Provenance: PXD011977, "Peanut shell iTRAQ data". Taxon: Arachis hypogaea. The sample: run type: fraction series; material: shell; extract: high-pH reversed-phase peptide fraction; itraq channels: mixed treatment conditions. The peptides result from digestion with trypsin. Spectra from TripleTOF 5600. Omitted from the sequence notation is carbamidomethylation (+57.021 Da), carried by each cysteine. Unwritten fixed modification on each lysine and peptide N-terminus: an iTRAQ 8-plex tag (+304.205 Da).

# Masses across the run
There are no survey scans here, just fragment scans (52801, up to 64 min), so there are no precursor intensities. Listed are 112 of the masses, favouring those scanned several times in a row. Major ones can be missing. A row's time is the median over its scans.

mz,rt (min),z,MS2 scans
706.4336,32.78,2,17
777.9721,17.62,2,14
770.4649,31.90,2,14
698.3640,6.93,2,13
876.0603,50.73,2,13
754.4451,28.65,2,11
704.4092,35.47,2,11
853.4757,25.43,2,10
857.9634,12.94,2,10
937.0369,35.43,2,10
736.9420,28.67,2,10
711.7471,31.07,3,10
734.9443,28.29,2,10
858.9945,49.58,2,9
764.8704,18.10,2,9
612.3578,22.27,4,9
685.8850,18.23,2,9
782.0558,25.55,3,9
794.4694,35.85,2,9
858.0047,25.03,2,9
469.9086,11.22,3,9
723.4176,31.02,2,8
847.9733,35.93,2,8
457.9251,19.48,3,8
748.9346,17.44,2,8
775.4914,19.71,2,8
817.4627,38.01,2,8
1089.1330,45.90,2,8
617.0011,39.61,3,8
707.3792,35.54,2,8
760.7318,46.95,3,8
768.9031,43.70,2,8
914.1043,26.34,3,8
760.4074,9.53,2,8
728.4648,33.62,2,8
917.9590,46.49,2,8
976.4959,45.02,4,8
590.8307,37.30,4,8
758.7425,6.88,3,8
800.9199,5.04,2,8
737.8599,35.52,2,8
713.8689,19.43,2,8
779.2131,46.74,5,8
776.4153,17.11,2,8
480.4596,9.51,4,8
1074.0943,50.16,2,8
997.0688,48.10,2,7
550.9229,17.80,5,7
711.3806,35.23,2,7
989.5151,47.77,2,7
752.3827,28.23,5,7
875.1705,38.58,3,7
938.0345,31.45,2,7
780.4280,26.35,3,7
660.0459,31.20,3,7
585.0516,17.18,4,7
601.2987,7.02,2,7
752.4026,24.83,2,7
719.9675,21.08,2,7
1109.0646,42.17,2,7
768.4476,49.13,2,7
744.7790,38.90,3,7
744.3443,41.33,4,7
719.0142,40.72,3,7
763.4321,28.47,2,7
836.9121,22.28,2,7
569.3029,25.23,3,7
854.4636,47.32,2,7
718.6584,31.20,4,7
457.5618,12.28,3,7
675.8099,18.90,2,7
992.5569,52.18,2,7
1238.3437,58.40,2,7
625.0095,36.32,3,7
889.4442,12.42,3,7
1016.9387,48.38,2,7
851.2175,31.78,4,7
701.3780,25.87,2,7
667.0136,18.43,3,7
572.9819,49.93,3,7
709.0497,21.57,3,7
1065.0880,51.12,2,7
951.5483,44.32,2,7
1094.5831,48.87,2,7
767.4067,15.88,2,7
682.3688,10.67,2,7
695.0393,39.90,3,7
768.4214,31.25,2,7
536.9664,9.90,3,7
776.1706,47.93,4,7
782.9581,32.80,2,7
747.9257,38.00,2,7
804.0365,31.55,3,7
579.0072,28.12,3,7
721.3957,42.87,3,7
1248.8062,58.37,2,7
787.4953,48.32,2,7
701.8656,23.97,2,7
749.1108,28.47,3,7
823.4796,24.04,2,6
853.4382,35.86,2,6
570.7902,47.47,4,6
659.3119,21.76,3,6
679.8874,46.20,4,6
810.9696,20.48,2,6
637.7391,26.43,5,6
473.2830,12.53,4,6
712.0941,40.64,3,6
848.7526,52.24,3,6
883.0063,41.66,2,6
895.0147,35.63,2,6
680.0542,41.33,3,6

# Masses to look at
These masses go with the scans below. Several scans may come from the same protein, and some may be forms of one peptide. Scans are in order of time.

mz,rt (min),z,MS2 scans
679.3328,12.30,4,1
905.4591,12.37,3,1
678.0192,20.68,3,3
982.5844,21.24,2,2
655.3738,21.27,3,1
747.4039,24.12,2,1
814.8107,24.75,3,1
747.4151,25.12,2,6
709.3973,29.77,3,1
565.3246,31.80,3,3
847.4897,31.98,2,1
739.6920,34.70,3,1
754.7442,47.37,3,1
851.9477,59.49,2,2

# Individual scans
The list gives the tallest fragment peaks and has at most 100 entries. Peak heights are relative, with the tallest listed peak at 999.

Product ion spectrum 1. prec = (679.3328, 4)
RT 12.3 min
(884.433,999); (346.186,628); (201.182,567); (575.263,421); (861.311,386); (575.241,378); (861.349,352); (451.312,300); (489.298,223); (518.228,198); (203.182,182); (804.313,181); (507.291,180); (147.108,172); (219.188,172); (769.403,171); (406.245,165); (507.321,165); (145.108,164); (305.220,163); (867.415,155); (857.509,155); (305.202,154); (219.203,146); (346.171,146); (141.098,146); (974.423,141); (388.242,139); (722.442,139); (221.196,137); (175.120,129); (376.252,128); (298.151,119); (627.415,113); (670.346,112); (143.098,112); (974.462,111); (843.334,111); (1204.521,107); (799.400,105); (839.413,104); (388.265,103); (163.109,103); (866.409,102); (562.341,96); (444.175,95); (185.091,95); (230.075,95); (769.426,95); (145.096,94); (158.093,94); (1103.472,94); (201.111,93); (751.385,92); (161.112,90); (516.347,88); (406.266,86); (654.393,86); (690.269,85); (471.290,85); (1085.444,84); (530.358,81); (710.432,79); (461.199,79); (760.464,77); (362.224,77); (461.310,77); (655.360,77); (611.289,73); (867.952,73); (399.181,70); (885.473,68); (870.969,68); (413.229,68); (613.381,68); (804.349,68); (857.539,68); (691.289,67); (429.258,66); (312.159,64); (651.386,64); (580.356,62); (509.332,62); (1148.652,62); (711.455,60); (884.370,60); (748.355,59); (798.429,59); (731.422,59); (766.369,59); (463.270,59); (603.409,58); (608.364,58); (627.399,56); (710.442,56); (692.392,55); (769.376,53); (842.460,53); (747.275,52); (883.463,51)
Possible identities:
* TTFDDPPKTEIGGGDGGDGGGR (0.99)
Interpreted peaks: 158.093 [y1-NH3], 175.120 [y1], 346.186 [y4], 406.266 [b1], 444.175 [y5-NH3], 489.298 [b2-H2O], 518.228 [y6], 575.263 [y7], 627.415 [int. PPK], 690.269 [y8], 751.385 [b4-H2O], 769.403 [b4], 804.313 [y10], 843.334 [y11-H2O], 857.509 [int. PPKTE], 861.349 [y11], 866.409 [b5-H2O], 870.969 [b10++], 884.433 [b5], 974.423 [y12], 1085.444 [y13-H2O], 1103.472 [y13], 1204.521 [y14]

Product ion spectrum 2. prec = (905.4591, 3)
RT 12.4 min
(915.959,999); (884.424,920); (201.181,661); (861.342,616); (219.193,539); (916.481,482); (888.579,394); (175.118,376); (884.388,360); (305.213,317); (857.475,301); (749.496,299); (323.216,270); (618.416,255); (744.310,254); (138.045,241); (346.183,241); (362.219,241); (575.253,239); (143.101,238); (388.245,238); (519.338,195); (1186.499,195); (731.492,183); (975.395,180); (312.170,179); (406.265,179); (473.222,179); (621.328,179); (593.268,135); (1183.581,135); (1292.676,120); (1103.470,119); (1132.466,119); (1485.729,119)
Same neutral mass as scan 1, at another charge and at about the same time. Recurring here: that scan's b1, b5, y1, y4, y7, y11 and y13.
Possible identities:
* TTFDDPPKTEIGGGDGGDGGGR (0.90)
Interpreted peaks: 175.118 [y1], 305.213 [whole tag], 346.183 [y4], 406.265 [b1], 575.253 [y7], 861.342 [y11], 884.424 [b5], 915.959 [y17++], 1103.470 [y13], 1186.499 [y14-H2O]

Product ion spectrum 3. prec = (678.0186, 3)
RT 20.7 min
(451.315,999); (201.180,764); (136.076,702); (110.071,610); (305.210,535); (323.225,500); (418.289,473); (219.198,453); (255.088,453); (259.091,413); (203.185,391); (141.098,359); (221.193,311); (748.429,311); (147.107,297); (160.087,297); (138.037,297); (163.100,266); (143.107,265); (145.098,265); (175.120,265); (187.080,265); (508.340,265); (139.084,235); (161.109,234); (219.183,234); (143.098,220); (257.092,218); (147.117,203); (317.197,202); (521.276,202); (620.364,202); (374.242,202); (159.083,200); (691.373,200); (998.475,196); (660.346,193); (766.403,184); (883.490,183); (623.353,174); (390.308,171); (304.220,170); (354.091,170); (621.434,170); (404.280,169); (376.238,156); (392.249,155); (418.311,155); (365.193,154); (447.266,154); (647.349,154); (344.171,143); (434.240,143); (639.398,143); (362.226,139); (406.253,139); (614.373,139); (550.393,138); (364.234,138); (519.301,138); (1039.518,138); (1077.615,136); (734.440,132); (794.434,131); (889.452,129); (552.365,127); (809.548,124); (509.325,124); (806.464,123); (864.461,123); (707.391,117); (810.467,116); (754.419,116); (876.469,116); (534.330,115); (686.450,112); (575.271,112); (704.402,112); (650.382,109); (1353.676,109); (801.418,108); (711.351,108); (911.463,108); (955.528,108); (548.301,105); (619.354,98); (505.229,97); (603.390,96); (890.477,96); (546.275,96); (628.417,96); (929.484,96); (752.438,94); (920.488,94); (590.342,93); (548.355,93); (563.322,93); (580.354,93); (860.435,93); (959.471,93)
Possible identities: no confident match

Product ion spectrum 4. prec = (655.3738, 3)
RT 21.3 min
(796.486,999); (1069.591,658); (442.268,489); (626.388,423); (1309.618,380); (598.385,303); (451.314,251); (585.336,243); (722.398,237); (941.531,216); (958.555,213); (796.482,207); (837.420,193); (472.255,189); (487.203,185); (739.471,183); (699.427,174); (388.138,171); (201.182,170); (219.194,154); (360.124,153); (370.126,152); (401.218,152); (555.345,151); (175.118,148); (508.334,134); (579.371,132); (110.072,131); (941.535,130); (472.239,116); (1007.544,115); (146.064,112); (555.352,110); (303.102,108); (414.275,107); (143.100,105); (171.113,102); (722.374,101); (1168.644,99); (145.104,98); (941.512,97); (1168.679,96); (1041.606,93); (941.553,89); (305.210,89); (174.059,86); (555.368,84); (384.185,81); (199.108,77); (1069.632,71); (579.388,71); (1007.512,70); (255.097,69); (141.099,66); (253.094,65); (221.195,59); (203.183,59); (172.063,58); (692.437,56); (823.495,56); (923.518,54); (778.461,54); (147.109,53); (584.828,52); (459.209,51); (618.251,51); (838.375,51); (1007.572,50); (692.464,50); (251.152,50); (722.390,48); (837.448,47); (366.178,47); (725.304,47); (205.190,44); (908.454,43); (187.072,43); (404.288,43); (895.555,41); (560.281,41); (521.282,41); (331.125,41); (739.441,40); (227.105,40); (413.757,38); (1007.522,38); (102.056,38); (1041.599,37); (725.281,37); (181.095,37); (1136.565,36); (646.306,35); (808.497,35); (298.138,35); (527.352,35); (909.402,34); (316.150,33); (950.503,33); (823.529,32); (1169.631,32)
Possible identities:
* HLALSDQVPTFK (0.99)
Interpreted peaks: 110.072 [imm H], 298.138 [int. LSD-H2O], 305.210 [whole tag], 316.150 [int. LSD], 331.125 [int. SDQ], 413.757 [b5++], 414.275 [a1], 442.268 [b1], 451.314 [y1], 527.352 [a2], 555.352 [b2], 584.828 [b8++], 598.385 [y2], 626.388 [b3], 699.427 [y3], 739.471 [b4], 778.461 [y4-H2O], 796.486 [y4], 808.497 [b5-H2O], 895.555 [y5], 923.518 [b6-H2O], 941.535 [b6], 1041.599 [a7], 1069.591 [b7], 1168.679 [b8]

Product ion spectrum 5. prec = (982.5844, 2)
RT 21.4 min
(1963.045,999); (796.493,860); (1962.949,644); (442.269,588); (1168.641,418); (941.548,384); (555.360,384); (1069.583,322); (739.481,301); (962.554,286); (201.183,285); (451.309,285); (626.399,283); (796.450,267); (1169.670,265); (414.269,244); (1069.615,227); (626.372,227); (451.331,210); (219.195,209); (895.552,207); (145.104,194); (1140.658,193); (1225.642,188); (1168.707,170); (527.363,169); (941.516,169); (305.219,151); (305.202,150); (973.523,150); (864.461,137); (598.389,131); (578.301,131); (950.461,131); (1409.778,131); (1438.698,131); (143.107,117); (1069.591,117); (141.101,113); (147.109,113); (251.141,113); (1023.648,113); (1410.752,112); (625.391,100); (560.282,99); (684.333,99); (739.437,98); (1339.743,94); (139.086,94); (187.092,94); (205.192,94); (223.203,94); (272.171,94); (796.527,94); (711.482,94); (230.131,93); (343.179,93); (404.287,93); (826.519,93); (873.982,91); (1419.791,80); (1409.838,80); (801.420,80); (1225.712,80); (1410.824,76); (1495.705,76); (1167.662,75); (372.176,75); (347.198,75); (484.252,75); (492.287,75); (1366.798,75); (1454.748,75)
Same neutral mass as scan 4, at another charge and at about the same time. The peaks in common include that scan's b2, b3, b4, b6, b7, y2, y4 and y5.
Possible identities:
* HLALSDQVPTFK (0.99)
Interpreted peaks: 414.269 [a1], 442.269 [b1], 527.363 [a2], 555.360 [b2], 598.389 [y2], 626.399 [b3], 711.482 [a4], 739.481 [b4], 796.493 [y4], 826.519 [b5], 895.552 [y5], 941.548 [b6], 1069.591 [b7], 1168.641 [b8], 1409.778 [y10]

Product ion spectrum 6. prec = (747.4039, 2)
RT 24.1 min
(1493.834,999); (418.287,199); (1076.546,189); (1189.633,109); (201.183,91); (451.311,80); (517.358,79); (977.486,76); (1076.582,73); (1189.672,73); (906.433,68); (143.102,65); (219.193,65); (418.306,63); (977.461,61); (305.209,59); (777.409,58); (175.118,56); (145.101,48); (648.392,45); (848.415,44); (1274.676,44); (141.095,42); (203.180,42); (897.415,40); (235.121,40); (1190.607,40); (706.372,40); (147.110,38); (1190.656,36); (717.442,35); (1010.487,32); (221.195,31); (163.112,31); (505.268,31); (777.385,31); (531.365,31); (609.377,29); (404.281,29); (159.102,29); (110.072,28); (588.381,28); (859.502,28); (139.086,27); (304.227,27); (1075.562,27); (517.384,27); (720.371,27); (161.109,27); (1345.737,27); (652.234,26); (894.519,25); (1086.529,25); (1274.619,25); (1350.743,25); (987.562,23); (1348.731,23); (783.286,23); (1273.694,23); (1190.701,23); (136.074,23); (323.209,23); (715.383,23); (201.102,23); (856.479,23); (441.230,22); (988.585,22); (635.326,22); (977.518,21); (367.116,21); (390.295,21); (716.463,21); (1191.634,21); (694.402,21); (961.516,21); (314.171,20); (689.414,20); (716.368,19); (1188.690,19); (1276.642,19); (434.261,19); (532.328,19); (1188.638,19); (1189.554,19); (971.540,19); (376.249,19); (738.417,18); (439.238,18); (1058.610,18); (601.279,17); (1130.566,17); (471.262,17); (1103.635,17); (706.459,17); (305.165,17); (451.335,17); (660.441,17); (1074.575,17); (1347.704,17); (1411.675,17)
Possible identities:
* LVAEAAQANFR (0.99)
Interpreted peaks: 175.118 [y1], 305.165 [y2-NH3], 305.209 [whole tag], 390.295 [a1], 517.358 [b2], 635.326 [y5], 706.372 [y6], 717.442 [b4], 738.417 [parent-H2O++], 777.409 [y7], 859.502 [b6], 906.433 [y8], 977.486 [y9], 987.562 [b7], 1058.610 [b8], 1076.546 [y10], 1493.834 [parent]

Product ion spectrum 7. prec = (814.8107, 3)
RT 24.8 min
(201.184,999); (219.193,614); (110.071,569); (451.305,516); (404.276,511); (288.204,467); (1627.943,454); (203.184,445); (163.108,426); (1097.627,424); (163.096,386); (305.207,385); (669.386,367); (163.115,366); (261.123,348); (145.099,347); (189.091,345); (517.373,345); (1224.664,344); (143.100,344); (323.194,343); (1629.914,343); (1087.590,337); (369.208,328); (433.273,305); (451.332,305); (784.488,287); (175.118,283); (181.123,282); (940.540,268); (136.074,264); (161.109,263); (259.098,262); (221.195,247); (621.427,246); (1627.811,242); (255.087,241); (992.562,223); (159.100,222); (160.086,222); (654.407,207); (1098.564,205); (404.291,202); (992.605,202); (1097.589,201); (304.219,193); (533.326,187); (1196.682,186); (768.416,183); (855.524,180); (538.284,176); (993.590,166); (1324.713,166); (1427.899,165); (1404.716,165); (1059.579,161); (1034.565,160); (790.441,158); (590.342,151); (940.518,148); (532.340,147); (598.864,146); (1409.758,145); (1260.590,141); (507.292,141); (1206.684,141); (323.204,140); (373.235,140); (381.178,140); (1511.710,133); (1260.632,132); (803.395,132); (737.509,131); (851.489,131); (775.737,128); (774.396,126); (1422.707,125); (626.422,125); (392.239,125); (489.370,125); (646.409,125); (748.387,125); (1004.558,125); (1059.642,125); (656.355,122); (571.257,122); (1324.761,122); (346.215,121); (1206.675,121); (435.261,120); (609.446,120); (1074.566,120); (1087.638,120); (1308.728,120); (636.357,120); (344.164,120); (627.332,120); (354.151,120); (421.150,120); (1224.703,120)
Possible identities:
* VLHTNAFHLIHAYGIK (0.99)
Interpreted peaks: 110.071 [imm H], 136.074 [imm Y], 404.276 [b1], 435.261 [b5++], 489.370 [a2], 517.373 [b2], 621.427 [y3], 626.422 [a3], 669.386 [b9++], 784.488 [y4], 851.489 [b5-H2O], 855.524 [y5], 940.540 [b6], 1087.638 [b7], 1196.682 [a8], 1206.675 [b8-H2O], 1224.664 [b8]

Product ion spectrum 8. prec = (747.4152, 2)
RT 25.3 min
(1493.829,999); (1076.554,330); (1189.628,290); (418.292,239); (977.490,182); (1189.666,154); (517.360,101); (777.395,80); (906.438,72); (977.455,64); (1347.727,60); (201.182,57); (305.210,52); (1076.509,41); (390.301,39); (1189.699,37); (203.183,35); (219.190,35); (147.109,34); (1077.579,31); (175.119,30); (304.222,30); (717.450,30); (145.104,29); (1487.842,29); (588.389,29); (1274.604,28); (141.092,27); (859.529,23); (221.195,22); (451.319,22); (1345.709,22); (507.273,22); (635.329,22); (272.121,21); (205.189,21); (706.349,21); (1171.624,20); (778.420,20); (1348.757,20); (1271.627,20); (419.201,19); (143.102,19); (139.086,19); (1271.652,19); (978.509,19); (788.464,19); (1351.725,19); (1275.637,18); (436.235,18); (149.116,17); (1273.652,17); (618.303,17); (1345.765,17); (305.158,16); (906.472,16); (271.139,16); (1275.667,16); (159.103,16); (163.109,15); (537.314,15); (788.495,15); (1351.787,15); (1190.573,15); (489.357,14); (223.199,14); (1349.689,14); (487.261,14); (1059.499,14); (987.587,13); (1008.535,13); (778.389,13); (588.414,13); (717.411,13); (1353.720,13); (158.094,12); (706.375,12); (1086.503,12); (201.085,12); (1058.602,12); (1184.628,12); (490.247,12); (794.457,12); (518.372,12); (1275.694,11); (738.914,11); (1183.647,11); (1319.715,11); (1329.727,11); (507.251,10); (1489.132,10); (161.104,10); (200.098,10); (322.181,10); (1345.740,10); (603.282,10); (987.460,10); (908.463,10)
Same precursor as scan 6. Shared peaks include that scan's b8, y1, y5, y6, y7, y8, y9 and y10.
Possible identities:
* LVAEAAQANFR (0.99)
Interpreted peaks: 158.094 [y1-NH3], 175.119 [y1], 305.158 [y2-NH3], 390.301 [a1], 418.292 [b1], 419.201 [y3-NH3], 436.235 [y3], 490.247 [y4-NH3], 507.273 [y4], 517.360 [b2], 588.414 [b3], 618.303 [y5-NH3], 635.329 [y5], 706.375 [y6], 717.450 [b4], 738.914 [parent-NH3++], 777.395 [y7], 788.495 [b5], 859.529 [b6], 906.438 [y8], 977.490 [y9], 987.587 [b7], 1058.602 [b8], 1076.554 [y10], 1319.715 [b10]

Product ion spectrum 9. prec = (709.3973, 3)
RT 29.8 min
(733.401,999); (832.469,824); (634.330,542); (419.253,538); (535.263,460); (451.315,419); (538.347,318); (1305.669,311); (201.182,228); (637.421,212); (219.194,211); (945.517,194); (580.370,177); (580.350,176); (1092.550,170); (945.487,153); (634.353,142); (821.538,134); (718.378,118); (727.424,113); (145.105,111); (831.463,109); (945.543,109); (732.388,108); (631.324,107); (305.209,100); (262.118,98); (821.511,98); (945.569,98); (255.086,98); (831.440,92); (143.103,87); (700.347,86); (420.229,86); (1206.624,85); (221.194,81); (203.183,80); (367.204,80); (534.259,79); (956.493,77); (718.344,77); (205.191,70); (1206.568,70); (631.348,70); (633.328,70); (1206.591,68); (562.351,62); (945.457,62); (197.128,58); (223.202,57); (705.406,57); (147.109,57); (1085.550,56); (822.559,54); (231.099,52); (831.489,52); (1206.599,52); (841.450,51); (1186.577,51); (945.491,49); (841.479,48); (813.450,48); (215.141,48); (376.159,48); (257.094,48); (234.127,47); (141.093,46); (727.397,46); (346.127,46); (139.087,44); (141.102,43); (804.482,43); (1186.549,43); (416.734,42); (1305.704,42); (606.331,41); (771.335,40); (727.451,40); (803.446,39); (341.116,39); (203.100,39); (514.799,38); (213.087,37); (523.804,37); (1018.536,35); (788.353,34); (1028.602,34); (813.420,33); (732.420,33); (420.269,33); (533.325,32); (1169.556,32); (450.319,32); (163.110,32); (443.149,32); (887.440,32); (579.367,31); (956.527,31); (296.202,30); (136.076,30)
Possible identities:
* NPDSINFNVIAVSK (0.99)
Interpreted peaks: 305.209 [whole tag], 376.159 [int. NFN], 419.253 [b1], 451.315 [y1], 538.347 [y2], 631.324 [b3], 637.421 [y3], 700.347 [b4-H2O], 821.538 [y5], 945.491 [b6], 1092.550 [b7], 1206.599 [b8], 1305.669 [b9]

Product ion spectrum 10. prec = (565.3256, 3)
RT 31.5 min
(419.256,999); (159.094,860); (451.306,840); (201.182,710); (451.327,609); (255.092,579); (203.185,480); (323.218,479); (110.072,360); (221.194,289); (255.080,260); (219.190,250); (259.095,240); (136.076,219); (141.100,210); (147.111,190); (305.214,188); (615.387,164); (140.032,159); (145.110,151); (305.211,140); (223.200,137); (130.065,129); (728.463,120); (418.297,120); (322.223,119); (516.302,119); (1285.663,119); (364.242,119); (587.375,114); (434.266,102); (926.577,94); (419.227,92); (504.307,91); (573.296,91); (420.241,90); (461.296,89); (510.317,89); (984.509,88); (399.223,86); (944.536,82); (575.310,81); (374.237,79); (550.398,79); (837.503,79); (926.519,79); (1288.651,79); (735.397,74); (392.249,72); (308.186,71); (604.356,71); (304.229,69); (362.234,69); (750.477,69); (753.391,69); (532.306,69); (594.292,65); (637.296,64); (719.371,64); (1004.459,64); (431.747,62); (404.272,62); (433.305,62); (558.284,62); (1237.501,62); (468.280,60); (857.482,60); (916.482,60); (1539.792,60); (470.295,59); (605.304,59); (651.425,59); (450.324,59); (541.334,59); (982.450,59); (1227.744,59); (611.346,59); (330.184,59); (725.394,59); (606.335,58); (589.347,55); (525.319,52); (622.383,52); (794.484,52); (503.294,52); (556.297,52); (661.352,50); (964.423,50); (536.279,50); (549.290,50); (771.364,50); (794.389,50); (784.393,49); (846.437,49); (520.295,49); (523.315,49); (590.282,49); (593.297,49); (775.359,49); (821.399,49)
Possible identities:
* NPVLESWIK (0.99)
Interpreted peaks: 159.094 [imm W], 305.214 [whole tag], 419.256 [b1], 433.305 [y1-H2O], 451.327 [y1], 516.302 [b2], 587.375 [a3], 615.387 [b3], 728.463 [b4], 750.477 [y3], 837.503 [y4], 926.519 [b6-H2O], 944.536 [b6]

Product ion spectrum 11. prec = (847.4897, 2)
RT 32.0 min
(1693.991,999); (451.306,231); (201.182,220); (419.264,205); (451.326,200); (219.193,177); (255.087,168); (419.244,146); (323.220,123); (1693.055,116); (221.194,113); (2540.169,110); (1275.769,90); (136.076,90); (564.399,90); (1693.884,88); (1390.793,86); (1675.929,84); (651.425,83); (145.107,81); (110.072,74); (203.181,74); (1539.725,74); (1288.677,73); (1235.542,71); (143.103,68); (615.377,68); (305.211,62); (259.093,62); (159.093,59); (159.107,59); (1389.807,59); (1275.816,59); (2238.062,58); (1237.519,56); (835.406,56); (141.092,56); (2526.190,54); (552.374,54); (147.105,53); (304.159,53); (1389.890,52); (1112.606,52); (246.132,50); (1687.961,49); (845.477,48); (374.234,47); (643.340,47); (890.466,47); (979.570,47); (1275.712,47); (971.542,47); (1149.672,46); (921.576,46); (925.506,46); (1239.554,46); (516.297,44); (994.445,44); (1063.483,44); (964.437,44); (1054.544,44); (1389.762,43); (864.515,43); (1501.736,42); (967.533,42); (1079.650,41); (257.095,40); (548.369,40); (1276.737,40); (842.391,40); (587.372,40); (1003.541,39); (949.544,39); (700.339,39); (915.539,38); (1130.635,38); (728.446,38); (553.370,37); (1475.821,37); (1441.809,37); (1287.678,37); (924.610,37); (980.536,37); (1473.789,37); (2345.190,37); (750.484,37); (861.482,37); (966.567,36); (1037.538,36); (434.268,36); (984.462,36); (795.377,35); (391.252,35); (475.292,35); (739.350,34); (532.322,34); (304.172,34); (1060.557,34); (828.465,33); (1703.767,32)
The same neutral mass as scan 10, in a different charge state and at about the same time. Recurring here: that scan's b3, y1 and y3.
Possible identities:
* NPVLESWIK (0.90)
Interpreted peaks: 159.093 [imm W], 419.264 [y4++], 451.326 [y1], 564.399 [y2], 587.372 [a3], 615.377 [b3], 750.484 [y3], 949.544 [y5-NH3], 966.567 [y5], 1079.650 [y6], 1112.606 [b7-H2O], 1130.635 [b7], 1275.769 [y8]

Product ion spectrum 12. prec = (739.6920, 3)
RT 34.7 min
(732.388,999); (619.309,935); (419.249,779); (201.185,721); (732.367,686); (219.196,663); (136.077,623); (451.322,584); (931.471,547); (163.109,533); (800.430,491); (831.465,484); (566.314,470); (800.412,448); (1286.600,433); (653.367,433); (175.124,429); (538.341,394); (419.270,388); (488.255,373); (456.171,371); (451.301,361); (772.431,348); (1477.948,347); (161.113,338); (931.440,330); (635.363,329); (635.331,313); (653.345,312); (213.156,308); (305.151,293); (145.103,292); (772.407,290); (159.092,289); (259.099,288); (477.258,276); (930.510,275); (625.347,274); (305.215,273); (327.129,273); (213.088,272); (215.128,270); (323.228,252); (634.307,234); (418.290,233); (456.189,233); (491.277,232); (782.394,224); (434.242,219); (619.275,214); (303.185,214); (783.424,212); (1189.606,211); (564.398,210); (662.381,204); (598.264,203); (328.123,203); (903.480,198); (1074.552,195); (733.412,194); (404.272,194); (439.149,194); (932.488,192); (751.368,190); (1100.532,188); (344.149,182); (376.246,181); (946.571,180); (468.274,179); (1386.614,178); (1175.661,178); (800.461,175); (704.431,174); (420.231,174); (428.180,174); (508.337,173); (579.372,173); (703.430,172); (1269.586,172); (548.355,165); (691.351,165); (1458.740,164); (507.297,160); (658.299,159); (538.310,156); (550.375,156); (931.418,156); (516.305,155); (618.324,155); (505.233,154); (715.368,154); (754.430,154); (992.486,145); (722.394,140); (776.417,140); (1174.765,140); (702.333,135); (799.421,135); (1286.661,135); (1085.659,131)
Possible identities:
* NFSFMPDNEVIMAQNR (0.99)
Interpreted peaks: 305.215 [whole tag], 327.129 [int. PDN], 419.249 [b1], 456.171 [int. PDNE], 488.255 [y4], 566.314 [b2], 619.309 [y5], 653.345 [b3], 715.368 [y6-NH3], 732.388 [y6], 772.431 [a4], 800.430 [b4], 831.465 [y7], 931.471 [b5], 1074.552 [y9], 1269.586 [y11-NH3], 1286.600 [y11], 1386.614 [b9]

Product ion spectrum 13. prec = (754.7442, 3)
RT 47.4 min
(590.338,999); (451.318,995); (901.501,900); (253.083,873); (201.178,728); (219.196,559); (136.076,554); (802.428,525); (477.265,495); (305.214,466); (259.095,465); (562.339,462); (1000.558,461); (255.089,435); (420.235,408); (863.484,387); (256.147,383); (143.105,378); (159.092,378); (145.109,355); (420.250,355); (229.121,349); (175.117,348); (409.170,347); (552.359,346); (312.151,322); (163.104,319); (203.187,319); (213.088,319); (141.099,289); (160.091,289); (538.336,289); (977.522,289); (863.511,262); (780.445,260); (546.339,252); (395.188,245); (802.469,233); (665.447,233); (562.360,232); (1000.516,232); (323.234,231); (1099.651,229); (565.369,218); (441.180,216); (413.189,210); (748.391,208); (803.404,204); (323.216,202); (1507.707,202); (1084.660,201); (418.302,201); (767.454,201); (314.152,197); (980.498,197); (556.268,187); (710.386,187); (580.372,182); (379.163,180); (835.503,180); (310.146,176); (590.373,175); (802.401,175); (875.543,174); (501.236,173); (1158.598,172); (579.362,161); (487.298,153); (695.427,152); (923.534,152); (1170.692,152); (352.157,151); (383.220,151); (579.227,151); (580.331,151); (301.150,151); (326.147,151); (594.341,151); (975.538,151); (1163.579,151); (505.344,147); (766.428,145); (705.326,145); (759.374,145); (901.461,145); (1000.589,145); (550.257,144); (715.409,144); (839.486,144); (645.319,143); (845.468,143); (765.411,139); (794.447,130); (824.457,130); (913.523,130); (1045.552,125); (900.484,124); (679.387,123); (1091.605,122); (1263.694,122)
Possible identities:
* DGLPDVVVWNPWEK (0.99)
Interpreted peaks: 159.092 [imm W], 312.151 [int. PDV], 420.235 [b1], 451.318 [y1], 477.265 [b2], 562.360 [a3], 590.338 [b3], 766.428 [y3], 802.428 [b5], 845.468 [y4-H2O], 863.484 [y4], 901.501 [b6], 977.522 [y5], 1000.558 [b7], 1099.651 [b8]

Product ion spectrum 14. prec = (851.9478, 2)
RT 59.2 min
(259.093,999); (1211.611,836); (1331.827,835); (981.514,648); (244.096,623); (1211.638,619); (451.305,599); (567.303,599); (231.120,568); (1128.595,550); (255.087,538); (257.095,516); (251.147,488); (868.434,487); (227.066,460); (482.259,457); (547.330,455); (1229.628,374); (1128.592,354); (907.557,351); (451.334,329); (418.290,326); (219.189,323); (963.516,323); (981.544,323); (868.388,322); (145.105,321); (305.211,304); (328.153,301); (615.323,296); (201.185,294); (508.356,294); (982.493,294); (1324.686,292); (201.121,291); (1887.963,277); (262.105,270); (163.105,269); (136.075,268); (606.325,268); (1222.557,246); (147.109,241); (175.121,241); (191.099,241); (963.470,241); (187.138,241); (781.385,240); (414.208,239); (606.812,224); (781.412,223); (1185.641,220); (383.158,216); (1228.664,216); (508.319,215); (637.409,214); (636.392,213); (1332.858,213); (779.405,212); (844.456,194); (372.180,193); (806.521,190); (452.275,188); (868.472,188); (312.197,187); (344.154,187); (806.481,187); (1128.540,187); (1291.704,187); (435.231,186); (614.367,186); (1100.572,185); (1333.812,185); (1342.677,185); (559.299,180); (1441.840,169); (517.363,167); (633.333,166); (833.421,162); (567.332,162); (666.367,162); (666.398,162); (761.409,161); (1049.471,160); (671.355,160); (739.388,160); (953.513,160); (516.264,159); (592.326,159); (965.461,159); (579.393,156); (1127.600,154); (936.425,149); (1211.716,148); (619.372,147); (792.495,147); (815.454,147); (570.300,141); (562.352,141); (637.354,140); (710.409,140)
Possible identities:
* FDVDSLFTLVEN (0.99)
Interpreted peaks: 244.096 [y2-H2O], 262.105 [y2], 305.211 [whole tag], 452.275 [b1], 567.303 [b2], 666.367 [b3], 781.412 [b4], 868.434 [b5], 953.513 [a6], 963.516 [b6-H2O], 981.514 [b6], 1128.592 [b7], 1211.638 [b8-H2O], 1229.628 [b8], 1324.686 [b9-H2O]

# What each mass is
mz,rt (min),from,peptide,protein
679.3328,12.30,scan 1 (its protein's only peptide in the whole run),TTFDDPPKTEIGGGDGGDGGGR,Protein RETICULATA-RELATED 1 (A0A444Y7N7) (rests on one peptide)
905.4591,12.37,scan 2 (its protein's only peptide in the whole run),TTFDDPPKTEIGGGDGGDGGGR,Protein RETICULATA-RELATED 1 (A0A444Y7N7) (rests on one peptide)
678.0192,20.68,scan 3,not assigned,-
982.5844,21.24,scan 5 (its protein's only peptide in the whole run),HLALSDQVPTFK,Uncharacterized protein (A0A445D4A2) (rests on one peptide)
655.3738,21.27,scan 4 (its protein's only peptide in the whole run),HLALSDQVPTFK,Uncharacterized protein (A0A445D4A2) (rests on one peptide)
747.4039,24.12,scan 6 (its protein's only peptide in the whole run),LVAEAAQANFR,Nodulin-related protein 1 (A0A444ZUV7) (rests on one peptide)
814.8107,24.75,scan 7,VLHTNAFHLIHAYGIK,Protein SIEVE ELEMENT OCCLUSION B (A0A445BHW9)
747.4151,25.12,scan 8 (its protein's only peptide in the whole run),LVAEAAQANFR,Nodulin-related protein 1 (A0A444ZUV7) (rests on one peptide)
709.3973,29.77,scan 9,NPDSINFNVIAVSK,Ubiquitin carboxyl-terminal hydrolase (A0A444WUD8)
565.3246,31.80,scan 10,NPVLESWIK,a variant or close relative of Protein SIEVE ELEMENT OCCLUSION B (A0A445BHW9)
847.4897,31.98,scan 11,NPVLESWIK,a variant or close relative of Protein SIEVE ELEMENT OCCLUSION B (A0A445BHW9)
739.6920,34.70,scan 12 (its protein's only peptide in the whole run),NFSFMPDNEVIMAQNR,SWI/SNF-like complex subunit BAF250 C-terminal domain-containing protein (A0A445EF83) (rests on one peptide)
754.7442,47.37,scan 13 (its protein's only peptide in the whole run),DGLPDVVVWNPWEK,glucose-6-phosphate 1-epimerase (A0A445D6D7) (rests on one peptide)
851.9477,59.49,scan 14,FDVDSLFTLVEN,Protein SIEVE ELEMENT OCCLUSION B (A0A445BHW9)

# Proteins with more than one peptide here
- Scans 7, 10, 11 and 14: 3 peptides of Protein SIEVE ELEMENT OCCLUSION B (Ahy_A09g043248, A0A445BHW9) or of its close relatives.